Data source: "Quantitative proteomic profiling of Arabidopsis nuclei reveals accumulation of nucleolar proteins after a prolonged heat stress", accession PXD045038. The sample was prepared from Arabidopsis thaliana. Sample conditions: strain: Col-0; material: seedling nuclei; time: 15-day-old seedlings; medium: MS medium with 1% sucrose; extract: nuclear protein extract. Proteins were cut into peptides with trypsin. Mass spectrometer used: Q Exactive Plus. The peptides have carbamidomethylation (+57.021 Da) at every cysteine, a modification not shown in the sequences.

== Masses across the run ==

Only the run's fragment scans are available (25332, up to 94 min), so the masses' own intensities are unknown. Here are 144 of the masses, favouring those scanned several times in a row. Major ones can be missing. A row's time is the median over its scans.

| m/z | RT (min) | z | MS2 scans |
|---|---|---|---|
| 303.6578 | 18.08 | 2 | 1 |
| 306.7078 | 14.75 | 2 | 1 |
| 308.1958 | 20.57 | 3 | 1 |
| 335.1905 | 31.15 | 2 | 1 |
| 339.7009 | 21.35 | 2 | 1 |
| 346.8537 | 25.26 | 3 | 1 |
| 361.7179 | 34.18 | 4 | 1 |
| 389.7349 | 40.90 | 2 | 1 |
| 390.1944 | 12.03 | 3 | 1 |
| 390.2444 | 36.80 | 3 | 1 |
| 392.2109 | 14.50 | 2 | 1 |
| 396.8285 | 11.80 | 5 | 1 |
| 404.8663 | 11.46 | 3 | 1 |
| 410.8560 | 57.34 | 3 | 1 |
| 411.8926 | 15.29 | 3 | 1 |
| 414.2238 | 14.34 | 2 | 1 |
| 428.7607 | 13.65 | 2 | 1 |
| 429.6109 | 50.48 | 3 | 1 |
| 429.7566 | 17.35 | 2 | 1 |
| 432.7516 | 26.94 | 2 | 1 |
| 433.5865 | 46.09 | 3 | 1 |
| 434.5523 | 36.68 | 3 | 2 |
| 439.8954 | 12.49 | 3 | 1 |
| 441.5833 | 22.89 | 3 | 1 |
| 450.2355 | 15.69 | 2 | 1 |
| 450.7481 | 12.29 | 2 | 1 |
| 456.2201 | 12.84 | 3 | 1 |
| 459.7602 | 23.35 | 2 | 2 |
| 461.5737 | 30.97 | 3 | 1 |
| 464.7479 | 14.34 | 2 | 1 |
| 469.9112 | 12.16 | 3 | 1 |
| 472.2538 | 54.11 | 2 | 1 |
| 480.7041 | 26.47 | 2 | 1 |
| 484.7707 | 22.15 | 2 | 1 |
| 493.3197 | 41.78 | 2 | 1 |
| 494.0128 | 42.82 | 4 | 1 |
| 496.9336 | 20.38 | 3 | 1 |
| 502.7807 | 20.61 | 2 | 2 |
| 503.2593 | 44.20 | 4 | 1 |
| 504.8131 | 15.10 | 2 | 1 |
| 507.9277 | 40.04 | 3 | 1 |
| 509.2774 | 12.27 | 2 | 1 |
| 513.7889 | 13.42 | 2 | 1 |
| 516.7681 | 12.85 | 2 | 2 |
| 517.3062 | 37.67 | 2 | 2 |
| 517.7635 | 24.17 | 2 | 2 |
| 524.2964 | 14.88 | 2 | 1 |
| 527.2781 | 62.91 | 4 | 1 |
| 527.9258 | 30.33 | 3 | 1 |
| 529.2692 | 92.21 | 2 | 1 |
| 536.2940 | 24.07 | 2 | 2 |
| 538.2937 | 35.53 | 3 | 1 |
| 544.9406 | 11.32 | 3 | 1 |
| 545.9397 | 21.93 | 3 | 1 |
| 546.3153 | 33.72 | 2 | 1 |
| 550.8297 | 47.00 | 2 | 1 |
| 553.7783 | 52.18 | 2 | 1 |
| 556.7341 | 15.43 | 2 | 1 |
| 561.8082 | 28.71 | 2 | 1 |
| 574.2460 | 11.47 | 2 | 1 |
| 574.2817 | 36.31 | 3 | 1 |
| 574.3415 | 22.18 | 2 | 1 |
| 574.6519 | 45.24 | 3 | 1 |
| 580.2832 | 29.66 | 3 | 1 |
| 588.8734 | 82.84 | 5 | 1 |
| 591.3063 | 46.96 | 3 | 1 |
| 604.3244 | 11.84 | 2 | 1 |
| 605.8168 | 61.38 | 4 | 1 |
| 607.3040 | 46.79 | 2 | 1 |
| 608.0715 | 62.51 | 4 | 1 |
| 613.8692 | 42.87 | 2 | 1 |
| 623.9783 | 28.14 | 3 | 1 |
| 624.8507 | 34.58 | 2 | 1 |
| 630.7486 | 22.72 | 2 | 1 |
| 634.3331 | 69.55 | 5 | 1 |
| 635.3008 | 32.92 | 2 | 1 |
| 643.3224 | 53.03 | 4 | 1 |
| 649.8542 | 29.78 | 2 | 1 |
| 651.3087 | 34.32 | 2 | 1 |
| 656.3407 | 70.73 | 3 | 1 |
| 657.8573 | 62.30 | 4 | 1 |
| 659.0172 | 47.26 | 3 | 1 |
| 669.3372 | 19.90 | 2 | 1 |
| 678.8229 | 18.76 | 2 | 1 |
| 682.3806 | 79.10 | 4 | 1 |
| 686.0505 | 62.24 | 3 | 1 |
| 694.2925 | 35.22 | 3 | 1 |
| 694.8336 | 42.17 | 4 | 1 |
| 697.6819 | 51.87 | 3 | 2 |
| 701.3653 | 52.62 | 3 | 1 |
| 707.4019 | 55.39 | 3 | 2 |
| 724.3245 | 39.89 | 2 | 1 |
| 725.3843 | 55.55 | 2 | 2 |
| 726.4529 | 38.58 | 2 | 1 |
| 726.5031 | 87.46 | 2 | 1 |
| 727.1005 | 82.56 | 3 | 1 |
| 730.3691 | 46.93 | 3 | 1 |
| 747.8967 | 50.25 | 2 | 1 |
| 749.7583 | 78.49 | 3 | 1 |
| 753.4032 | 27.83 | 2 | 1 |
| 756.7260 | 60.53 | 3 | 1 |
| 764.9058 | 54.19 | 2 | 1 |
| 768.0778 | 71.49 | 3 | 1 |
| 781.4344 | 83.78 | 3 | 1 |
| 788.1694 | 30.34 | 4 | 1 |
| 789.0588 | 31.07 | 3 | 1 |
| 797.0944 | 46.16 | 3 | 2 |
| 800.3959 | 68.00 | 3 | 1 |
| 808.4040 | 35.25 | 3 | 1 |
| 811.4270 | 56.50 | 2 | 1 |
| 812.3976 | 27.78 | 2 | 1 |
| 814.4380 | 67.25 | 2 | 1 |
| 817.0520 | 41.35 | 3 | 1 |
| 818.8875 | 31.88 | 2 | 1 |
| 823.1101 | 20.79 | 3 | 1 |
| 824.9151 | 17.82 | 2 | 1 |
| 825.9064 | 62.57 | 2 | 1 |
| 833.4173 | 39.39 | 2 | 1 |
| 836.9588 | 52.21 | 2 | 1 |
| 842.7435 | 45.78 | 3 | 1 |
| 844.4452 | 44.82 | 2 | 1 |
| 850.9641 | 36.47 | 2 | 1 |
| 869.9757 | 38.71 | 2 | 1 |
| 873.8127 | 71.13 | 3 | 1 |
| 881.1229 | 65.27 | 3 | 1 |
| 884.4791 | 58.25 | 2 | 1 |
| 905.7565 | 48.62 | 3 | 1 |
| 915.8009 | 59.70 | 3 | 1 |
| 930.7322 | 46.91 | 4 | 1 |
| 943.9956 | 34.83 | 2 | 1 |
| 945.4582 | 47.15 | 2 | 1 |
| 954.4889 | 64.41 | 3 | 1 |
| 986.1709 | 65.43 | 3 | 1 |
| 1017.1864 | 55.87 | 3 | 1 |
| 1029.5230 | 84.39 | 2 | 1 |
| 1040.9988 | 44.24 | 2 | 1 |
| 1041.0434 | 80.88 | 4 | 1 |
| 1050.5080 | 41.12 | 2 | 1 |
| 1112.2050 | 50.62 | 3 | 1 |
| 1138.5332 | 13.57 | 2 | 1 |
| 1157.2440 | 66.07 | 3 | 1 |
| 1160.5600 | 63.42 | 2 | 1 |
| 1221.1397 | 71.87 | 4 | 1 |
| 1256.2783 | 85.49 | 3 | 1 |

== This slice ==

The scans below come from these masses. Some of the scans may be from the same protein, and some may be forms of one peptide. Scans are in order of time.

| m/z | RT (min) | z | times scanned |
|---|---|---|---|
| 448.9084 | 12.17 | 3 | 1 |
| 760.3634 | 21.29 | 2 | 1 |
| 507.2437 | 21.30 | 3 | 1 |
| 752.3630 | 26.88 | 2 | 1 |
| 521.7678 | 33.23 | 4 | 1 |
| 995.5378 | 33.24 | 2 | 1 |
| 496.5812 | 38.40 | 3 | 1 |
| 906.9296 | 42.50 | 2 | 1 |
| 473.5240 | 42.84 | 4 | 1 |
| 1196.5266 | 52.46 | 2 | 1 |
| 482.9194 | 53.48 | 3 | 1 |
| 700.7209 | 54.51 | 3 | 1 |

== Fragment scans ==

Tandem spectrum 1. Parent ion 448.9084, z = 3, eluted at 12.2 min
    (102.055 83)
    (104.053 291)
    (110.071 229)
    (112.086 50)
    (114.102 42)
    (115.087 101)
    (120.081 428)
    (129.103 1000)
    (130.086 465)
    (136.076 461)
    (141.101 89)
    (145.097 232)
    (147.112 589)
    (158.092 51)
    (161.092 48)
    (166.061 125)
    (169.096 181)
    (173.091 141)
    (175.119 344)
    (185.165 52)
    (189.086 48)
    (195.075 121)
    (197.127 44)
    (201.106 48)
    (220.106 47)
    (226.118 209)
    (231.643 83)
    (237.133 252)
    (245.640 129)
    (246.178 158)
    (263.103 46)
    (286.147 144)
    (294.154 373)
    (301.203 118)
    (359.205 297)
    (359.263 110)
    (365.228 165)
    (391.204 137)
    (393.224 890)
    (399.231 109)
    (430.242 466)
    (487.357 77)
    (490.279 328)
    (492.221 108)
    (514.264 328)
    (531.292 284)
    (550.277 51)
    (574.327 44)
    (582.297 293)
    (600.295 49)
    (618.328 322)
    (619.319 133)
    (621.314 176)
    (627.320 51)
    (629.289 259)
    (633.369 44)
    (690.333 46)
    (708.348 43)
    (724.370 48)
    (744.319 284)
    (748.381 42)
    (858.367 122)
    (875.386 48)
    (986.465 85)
Proposed peptides:
1. REIDDDNKIVK (confidence 99%)
From: Major latex protein, putative (At3g26450, Q9LIN0)
Matched peaks: {"y(1)": 147.112, "y(2)": 246.178, "y(3)": 359.263, "y(4)": 487.357, "y(5)^2+": 301.203, "b(2)": 286.147, "b(3)": 399.231, "b(4)": 514.264, "b(5)": 629.289, "b(6)": 744.319, "b(7)": 858.367, "b(8)": 986.465, "b(9)^2+": 550.277, "y(1)-18": 129.103, "y(1)-17": 130.086, "immonium E": 102.055, "immonium R-17": 112.086}

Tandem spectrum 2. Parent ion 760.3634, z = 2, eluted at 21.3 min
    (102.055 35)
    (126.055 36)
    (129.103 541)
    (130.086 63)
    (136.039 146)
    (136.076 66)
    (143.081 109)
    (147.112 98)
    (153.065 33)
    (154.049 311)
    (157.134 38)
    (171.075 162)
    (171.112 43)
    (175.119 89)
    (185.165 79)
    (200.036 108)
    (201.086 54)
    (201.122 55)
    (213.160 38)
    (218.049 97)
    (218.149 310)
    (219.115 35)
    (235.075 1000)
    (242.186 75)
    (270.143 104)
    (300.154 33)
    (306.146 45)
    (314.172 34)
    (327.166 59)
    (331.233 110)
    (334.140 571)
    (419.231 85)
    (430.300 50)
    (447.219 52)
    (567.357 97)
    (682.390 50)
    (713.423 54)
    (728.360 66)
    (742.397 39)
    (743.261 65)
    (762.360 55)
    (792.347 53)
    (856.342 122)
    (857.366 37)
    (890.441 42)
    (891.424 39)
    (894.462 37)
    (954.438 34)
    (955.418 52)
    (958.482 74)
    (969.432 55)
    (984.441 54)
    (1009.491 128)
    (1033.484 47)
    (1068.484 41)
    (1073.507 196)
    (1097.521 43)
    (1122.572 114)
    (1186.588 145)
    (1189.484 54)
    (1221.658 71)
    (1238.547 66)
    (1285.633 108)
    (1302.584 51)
Proposed peptides:
1. SM[+15.9949]VIDM[+15.9949]EDHVLKA (confidence 99%)
From: Major latex protein, putative (At3g26450, Q9LIN0)
Matched peaks: {"y(2)": 218.149, "y(3)": 331.233, "y(4)": 430.300, "y(5)": 567.357, "y(6)": 682.390, "y(8)": 958.482, "y(9)": 1073.507, "y(10)": 1186.588, "y(11)": 1285.633, "b(2)": 235.075, "b(3)": 334.140, "b(4)": 447.219, "b(10)": 1189.484, "b(11)": 1302.584, "y(2)-17": 201.122, "y(8)-64": 894.462, "y(9)-64": 1009.491, "y(10)-64": 1122.572, "b(2)-64": 171.075, "b(3)-64": 270.143, "a(3)": 306.146, "a(4)": 419.231, "parent-64^2+": 728.360, "int(VI-28)": 185.165, "int(VI)": 213.160, "int(LK)": 242.186, "immonium E": 102.055}

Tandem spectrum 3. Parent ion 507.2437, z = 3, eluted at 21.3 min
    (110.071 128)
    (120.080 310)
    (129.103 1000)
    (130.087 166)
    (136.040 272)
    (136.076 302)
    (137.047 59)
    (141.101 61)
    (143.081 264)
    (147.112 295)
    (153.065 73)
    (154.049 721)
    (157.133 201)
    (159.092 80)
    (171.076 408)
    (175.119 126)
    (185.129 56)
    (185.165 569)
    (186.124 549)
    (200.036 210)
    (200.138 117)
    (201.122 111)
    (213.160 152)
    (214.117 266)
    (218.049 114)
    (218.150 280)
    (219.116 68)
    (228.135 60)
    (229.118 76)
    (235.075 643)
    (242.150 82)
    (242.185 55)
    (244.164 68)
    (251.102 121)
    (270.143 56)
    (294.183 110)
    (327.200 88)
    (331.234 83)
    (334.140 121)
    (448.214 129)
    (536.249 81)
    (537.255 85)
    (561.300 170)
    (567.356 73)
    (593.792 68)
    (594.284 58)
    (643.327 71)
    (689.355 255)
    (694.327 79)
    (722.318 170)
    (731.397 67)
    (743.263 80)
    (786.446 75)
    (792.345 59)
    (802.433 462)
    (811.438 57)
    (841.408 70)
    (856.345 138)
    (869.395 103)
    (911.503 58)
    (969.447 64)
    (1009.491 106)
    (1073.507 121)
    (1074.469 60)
The same neutral mass as scan 2, at another charge and at about the same time. Recurring here: scan 2's b(2), b(3), y(2), y(3), y(5) and y(9).
Proposed peptides:
1. SM[+15.9949]VIDM[+15.9949]EDHVLKA (confidence 99%)
From: Major latex protein, putative (At3g26450, Q9LIN0)
Matched peaks: {"y(2)": 218.150, "y(3)": 331.234, "y(5)": 567.356, "y(7)": 811.438, "y(9)": 1073.507, "y(9)^2+": 537.255, "y(10)^2+": 593.792, "y(11)^2+": 643.327, "b(2)": 235.075, "b(3)": 334.140, "y(2)-18": 200.138, "y(2)-17": 201.122, "y(9)-64": 1009.491, "b(2)-64": 171.076, "b(3)-64": 270.143, "immonium H": 110.071}

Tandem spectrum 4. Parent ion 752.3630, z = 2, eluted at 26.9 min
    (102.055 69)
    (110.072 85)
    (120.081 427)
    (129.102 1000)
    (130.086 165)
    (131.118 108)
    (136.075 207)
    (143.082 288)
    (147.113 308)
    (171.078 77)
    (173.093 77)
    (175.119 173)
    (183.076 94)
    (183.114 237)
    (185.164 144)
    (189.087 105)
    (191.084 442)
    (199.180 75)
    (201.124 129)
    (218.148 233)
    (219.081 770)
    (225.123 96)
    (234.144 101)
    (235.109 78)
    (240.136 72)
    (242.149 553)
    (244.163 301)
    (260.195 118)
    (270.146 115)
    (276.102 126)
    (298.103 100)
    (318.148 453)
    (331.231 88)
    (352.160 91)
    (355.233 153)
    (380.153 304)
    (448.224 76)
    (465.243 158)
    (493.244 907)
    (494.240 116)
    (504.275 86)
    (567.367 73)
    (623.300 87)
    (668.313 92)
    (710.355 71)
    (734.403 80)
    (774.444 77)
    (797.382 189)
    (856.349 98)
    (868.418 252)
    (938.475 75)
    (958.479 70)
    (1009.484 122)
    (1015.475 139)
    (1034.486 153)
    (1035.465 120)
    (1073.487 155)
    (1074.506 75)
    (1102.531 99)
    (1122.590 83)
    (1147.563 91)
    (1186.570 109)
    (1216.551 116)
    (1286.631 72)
Against scan 3, this peptide measures about 16.00 Da lighter. The peaks in common include scan 3's y(2), y(3), y(5) and y(9). Moved by the same mass: scan 3's b(2) to 219.081, b(3) to 318.148.
Proposed peptides:
1. SMVIDM[+15.9949]EDHVLKA (confidence 99%)
From: Major latex protein, putative (At3g26450, Q9LIN0)
Matched peaks: {"y(2)": 218.148, "y(3)": 331.231, "y(5)": 567.367, "y(8)": 958.479, "y(9)": 1073.487, "y(10)": 1186.570, "b(2)": 219.081, "b(3)": 318.148, "y(2)-17": 201.124, "a(2)": 191.084, "int(DHV)": 352.160, "int(DHVL)": 465.243, "immonium E": 102.055, "immonium H": 110.072}

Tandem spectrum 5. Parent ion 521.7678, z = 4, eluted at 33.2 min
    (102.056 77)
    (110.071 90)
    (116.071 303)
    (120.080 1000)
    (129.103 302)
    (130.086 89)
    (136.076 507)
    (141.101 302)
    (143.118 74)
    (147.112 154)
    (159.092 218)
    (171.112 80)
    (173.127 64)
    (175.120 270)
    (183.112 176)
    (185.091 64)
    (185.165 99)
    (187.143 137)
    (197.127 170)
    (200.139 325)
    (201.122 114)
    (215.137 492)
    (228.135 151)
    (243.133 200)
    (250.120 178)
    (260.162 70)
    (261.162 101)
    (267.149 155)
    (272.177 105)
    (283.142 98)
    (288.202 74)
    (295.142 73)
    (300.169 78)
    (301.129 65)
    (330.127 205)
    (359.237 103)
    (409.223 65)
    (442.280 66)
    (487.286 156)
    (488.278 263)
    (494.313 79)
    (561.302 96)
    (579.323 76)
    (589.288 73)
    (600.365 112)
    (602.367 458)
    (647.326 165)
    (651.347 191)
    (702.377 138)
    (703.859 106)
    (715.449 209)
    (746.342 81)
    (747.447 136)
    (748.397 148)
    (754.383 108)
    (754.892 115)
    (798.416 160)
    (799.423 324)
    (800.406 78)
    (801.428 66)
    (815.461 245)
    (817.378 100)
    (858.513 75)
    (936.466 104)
Proposed peptides:
1. IWNYTLGDGKEEVFKER (confidence 99%)
From: Major latex protein, putative (At3g26450, Q9LIN0)
Matched peaks: {"y(1)": 175.120, "y(4)": 579.323, "y(7)": 936.466, "y(9)^2+": 561.302, "y(11)^2+": 647.326, "y(12)^2+": 703.859, "y(13)^2+": 754.383, "b(2)": 300.169, "a(2)": 272.177, "immonium E": 102.056, "immonium F": 120.080, "immonium Y": 136.076, "immonium W": 159.092, "y(13)^2+ isotope": 754.892}
Probable co-eluting peptide: M[+15.9949]REIAEAFLGSPVK, charge 3, m/z 521.95; its peaks: y(1) 147.112, y(5) 487.286, y(6) 600.365, b(6) 746.342, b(7) 817.378

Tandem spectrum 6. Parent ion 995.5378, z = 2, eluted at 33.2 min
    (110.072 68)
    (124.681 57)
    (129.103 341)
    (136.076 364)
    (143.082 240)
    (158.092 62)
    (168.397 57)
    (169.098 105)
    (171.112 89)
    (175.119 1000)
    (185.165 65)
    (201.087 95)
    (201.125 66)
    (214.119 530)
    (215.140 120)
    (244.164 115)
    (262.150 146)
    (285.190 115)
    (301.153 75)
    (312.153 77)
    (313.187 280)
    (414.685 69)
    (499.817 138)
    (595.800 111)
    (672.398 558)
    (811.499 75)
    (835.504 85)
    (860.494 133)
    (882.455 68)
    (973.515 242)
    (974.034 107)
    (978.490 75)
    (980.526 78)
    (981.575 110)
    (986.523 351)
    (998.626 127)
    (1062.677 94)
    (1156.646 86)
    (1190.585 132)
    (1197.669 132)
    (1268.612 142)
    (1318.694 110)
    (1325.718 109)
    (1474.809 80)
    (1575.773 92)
Proposed peptides:
1. AAAVSTFQSEGLRPTLVSR (confidence 90%)
From: hypothetical protein (AT9943_LOCUS18356, A0A7G2FCF7)
Matched peaks: {"y(1)": 175.119, "y(2)": 262.150, "y(6)": 672.398, "y(9)": 998.626, "y(9)^2+": 499.817, "b(2)": 143.082, "b(3)": 214.119, "b(4)": 313.187, "b(13)": 1318.694, "y(1)-17": 158.092, "y(9)-17": 981.575, "y(11)-17": 1197.669, "y(12)-17": 1325.718, "a(4)": 285.190, "parent-18^2+": 986.523, "int(AV)": 171.112, "int(TL)": 215.140}

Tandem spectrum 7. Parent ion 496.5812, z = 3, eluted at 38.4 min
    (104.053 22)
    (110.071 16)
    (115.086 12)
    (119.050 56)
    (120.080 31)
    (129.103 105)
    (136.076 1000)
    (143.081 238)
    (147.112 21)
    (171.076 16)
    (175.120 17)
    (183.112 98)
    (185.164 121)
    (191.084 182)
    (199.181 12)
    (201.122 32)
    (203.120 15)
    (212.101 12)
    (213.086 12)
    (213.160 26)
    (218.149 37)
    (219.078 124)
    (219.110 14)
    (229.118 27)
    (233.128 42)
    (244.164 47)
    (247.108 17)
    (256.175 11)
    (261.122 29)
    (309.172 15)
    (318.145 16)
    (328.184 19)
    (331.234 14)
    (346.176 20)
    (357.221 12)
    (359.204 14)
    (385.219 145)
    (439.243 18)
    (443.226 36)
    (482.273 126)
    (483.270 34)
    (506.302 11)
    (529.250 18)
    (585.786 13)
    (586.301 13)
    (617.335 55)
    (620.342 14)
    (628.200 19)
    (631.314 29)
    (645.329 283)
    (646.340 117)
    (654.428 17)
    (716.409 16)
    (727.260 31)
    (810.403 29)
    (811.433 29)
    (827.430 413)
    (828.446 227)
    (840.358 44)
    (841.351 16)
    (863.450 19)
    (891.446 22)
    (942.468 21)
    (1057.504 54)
Relative to scan 4, this peptide measures about 15.99 Da lighter. Shared peaks include scan 4's b(2), b(3), y(2) and y(3). Moved by the same mass: that scan's y(8) to 942.468, y(9) to 1057.504.
Proposed peptides:
1. SMVIDMEDHVLKA (confidence 90%)
From: Major latex protein, putative (At3g26450, Q9LIN0)
Matched peaks: {"y(2)": 218.149, "y(3)": 331.234, "y(7)": 811.433, "y(8)": 942.468, "y(9)": 1057.504, "y(9)^2+": 529.250, "y(10)^2+": 585.786, "b(2)": 219.078, "b(3)": 318.145, "y(2)-17": 201.122, "a(2)": 191.084, "immonium M": 104.053, "immonium H": 110.071}

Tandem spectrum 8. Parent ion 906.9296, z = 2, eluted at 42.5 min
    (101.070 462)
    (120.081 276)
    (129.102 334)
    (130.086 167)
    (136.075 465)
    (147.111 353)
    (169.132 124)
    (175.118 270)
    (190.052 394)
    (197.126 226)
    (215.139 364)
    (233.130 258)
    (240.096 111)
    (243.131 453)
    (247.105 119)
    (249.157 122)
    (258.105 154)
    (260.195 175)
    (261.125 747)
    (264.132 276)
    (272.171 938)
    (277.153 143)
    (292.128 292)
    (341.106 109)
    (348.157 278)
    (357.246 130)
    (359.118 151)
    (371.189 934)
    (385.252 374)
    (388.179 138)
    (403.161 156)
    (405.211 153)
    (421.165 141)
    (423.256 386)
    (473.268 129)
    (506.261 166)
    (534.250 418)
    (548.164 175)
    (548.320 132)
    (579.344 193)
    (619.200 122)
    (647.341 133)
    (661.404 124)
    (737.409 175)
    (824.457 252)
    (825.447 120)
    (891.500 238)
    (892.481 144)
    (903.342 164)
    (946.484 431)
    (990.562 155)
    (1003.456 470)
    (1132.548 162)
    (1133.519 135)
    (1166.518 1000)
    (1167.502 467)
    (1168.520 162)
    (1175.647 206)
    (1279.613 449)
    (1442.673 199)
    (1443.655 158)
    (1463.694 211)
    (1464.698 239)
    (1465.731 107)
Proposed peptides:
1. M[+15.9949]LSPSFGEPGQCFPLK isolated at M+2 (confidence 99%)
From: hypothetical protein (AT9943_LOCUS18356, A0A7G2FCF7)
Matched peaks: {"y(1)": 147.111, "y(2)": 260.195, "y(3)": 357.246, "y(8)": 946.484, "y(10)": 1132.548, "y(11)": 1279.613, "y(13)": 1463.694, "b(2)": 261.125, "b(3)": 348.157, "y(1)-18": 129.102, "y(1)-17": 130.086, "b(2)-64": 197.126, "a(2)": 233.130, "int(SFG)": 292.128, "immonium Q": 101.070, "immonium F": 120.081, "y(13) isotope": 1464.698}

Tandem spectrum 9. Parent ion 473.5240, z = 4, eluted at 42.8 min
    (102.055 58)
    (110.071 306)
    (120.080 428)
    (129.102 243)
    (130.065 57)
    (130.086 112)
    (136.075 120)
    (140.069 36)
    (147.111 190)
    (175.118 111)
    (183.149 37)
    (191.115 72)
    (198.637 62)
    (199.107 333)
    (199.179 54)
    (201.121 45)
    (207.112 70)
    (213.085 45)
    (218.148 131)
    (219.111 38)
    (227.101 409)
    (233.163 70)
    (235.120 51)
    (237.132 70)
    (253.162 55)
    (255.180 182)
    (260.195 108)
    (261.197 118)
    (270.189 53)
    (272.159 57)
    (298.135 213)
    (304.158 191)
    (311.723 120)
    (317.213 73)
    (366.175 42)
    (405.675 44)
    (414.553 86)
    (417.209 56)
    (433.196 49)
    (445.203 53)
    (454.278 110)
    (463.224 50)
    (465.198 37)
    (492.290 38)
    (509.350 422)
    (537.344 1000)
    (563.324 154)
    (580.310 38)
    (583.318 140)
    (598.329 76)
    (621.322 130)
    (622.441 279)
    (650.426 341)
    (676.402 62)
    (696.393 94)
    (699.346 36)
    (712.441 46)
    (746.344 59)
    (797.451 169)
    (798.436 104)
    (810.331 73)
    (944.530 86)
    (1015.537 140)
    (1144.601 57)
Proposed peptides:
1. LRGPIIPEAFTLEHVAK (confidence 99%)
From: hypothetical protein (AT9943_LOCUS18356, A0A7G2FCF7)
Matched peaks: {"y(1)": 147.111, "y(2)": 218.148, "y(3)": 317.213, "y(4)": 454.278, "y(5)": 583.318, "y(6)": 696.393, "y(7)": 797.451, "y(8)": 944.530, "y(9)": 1015.537, "y(10)": 1144.601, "y(11)^2+": 621.322, "y(11)^3+": 414.553, "b(2)": 270.189, "b(5)": 537.344, "b(6)": 650.426, "b(11)^2+": 598.329, "y(1)-18": 129.102, "y(1)-17": 130.086, "y(2)-17": 201.121, "b(2)-17": 253.162, "a(5)": 509.350, "int(AF-28)": 191.115, "int(PE-28)": 199.107, "int(AF)": 219.111, "int(PE)": 227.101, "int(HV)": 237.132, "int(PEA)": 298.135, "int(EHV)": 366.175, "int(PEAF)": 445.203, "immonium E": 102.055, "immonium H": 110.071, "immonium F": 120.080}

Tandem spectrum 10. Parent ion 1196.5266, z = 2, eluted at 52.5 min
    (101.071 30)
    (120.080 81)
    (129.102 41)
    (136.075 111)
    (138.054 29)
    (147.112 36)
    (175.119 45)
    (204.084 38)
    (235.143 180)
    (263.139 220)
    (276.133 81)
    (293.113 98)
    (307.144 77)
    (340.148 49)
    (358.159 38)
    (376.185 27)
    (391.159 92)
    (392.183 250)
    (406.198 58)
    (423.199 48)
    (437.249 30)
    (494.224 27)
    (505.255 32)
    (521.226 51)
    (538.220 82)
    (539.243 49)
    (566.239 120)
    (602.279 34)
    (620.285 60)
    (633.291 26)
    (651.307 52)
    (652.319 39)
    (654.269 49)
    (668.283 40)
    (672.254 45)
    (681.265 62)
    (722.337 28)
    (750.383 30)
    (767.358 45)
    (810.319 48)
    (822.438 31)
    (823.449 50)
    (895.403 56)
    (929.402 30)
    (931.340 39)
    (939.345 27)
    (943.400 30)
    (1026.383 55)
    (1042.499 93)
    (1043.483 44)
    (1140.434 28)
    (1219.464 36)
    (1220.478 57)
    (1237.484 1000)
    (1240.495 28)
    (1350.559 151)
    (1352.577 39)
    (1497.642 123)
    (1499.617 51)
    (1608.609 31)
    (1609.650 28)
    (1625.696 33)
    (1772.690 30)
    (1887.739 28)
Proposed peptides:
1. VYEIDFQFIPNSEEDCVCK (confidence 99%)
From: Major latex protein, putative (At3g26450, Q9LIN0)
Matched peaks: {"y(1)": 147.112, "y(2)": 307.144, "y(4)": 566.239, "y(5)": 681.265, "y(6)": 810.319, "y(7)": 939.345, "y(8)": 1026.383, "y(9)": 1140.434, "y(10)": 1237.484, "y(11)": 1350.559, "y(12)": 1497.642, "y(13)": 1625.696, "b(2)": 263.139, "b(3)": 392.183, "b(5)": 620.285, "b(6)": 767.358, "b(7)": 895.403, "b(8)": 1042.499, "y(1)-18": 129.102, "y(10)-18": 1219.464, "y(10)-17": 1220.478, "b(5)-18": 602.279, "a(2)": 235.143, "int(FQ)": 276.133, "int(YE)": 293.113, "int(EID-18)": 340.148, "int(EID)": 358.159, "int(IDF)": 376.185, "int(DFQ)": 391.159, "int(YEI)": 406.198, "int(FQF)": 423.199, "int(YEID)": 521.226, "immonium Q": 101.071, "immonium F": 120.080, "immonium Y": 136.075}

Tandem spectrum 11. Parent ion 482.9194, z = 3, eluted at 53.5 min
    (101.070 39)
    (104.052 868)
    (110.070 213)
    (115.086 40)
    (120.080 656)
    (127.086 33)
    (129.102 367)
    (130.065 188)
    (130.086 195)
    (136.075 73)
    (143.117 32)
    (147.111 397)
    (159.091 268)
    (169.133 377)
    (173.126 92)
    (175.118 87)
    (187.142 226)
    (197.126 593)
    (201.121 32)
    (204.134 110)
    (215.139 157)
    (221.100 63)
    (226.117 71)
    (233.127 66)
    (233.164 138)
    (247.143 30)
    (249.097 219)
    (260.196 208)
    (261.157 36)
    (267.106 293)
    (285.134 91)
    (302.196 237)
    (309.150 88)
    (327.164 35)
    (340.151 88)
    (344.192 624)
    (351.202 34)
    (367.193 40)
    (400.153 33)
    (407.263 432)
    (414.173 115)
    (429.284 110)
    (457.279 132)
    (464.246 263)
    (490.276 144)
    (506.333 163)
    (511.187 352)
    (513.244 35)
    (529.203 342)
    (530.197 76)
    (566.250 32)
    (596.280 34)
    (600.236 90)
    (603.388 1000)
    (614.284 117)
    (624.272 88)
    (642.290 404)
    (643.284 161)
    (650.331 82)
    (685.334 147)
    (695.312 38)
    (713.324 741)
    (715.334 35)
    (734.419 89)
Proposed peptides:
1. EHFDLAMPVFLK (confidence 99%)
From: Expansin-A4 (EXPA4, O48818)
Matched peaks: {"y(1)": 147.111, "y(2)": 260.196, "y(3)": 407.263, "y(3)^2+": 204.134, "y(4)": 506.333, "y(5)": 603.388, "y(5)^2+": 302.196, "y(6)": 734.419, "b(2)": 267.106, "b(3)": 414.173, "b(4)": 529.203, "b(5)": 642.290, "b(6)": 713.324, "y(1)-18": 129.102, "y(1)-17": 130.086, "b(2)-18": 249.097, "b(4)-18": 511.187, "b(5)-18": 624.272, "b(6)-18": 695.312, "int(PV-28)": 169.133, "int(PV)": 197.126, "int(FL-28)": 233.164, "int(VF)": 247.143, "int(FL)": 261.157, "int(HF)": 285.134, "int(PVF)": 344.192, "int(PVFL)": 457.279, "int(HFDL)": 513.244, "immonium M": 104.052, "immonium H": 110.070, "immonium F": 120.080}

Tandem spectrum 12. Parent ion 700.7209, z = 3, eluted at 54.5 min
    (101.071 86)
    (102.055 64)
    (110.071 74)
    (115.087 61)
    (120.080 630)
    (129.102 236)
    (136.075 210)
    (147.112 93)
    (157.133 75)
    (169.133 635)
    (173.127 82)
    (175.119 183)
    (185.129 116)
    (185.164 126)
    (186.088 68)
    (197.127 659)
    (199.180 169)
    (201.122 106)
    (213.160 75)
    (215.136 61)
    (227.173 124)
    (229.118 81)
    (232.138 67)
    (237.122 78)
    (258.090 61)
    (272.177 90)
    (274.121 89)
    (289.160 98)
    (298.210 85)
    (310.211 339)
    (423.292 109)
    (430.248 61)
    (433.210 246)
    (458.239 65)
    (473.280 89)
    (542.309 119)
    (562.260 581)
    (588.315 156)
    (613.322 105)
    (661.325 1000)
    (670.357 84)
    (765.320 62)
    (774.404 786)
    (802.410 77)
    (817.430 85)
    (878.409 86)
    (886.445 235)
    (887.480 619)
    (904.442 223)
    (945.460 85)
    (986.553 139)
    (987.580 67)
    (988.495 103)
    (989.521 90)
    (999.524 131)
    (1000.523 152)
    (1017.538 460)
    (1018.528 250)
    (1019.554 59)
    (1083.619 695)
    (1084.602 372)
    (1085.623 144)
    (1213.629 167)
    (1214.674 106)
Proposed peptides:
1. KQDLQGFSIPVILVENSGR (confidence 99%)
From: hypothetical protein (AT9943_LOCUS18356, A0A7G2FCF7)
Matched peaks: {"y(1)": 175.119, "y(2)": 232.138, "y(4)": 433.210, "y(5)": 562.260, "y(6)": 661.325, "y(7)": 774.404, "y(8)": 887.480, "y(9)": 986.553, "y(10)": 1083.619, "y(10)^2+": 542.309, "b(5)": 613.322, "b(6)": 670.357, "b(7)": 817.430, "b(8)": 904.442, "b(9)": 1017.538, "b(2)-18^2+": 120.080, "b(8)-18": 886.445, "b(9)-18": 999.524, "b(9)-17": 1000.523, "int(PV-28)": 169.133, "int(SI-28)": 173.127, "int(VI-28)": 185.164, "int(QG)": 186.088, "int(PV)": 197.127, "int(IL-28)": 199.180, "int(SI)": 201.122, "int(VI)": 213.160, "int(IL)": 227.173, "int(DL)": 229.118, "int(IPV)": 310.211, "int(IPVI)": 423.292, "immonium Q": 101.071, "immonium E": 102.055}

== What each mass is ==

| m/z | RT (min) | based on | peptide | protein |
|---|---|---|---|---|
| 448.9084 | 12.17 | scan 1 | REIDDDNKIVK | Major latex protein, putative (Q9LIN0) |
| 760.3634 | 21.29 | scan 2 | SM[+15.9949]VIDM[+15.9949]EDHVLKA | Major latex protein, putative (Q9LIN0) |
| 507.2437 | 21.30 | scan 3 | SM[+15.9949]VIDM[+15.9949]EDHVLKA | Major latex protein, putative (Q9LIN0) |
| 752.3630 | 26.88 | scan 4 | SMVIDM[+15.9949]EDHVLKA | Major latex protein, putative (Q9LIN0) |
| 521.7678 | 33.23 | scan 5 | IWNYTLGDGKEEVFKER | Major latex protein, putative (Q9LIN0) |
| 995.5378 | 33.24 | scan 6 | AAAVSTFQSEGLRPTLVSR | hypothetical protein (A0A7G2FCF7) |
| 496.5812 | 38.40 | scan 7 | SMVIDMEDHVLKA | Major latex protein, putative (Q9LIN0) |
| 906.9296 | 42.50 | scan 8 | M[+15.9949]LSPSFGEPGQCFPLK isolated at M+2 | hypothetical protein (A0A7G2FCF7) |
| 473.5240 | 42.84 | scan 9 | LRGPIIPEAFTLEHVAK | hypothetical protein (A0A7G2FCF7) |
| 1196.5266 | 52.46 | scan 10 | VYEIDFQFIPNSEEDCVCK | Major latex protein, putative (Q9LIN0) |
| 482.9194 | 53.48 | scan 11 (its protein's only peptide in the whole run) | EHFDLAMPVFLK | EXPA4 (rests on one peptide) |
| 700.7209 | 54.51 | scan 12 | KQDLQGFSIPVILVENSGR | hypothetical protein (A0A7G2FCF7) |

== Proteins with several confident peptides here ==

- Scans 1, 2, 3, 4, 5, 7 and 10: 4 peptides of Major latex protein, putative (At3g26450, Q9LIN0). These scans cover residues 57-84, 98-116 and 140-152 of its 152 residues.
- Scans 6, 8, 9 and 12: 4 peptides of hypothetical protein (AT9943_LOCUS18356, A0A7G2FCF7). These scans cover residues 56-74, 189-207, 654-669 and 679-695 of its 803 residues.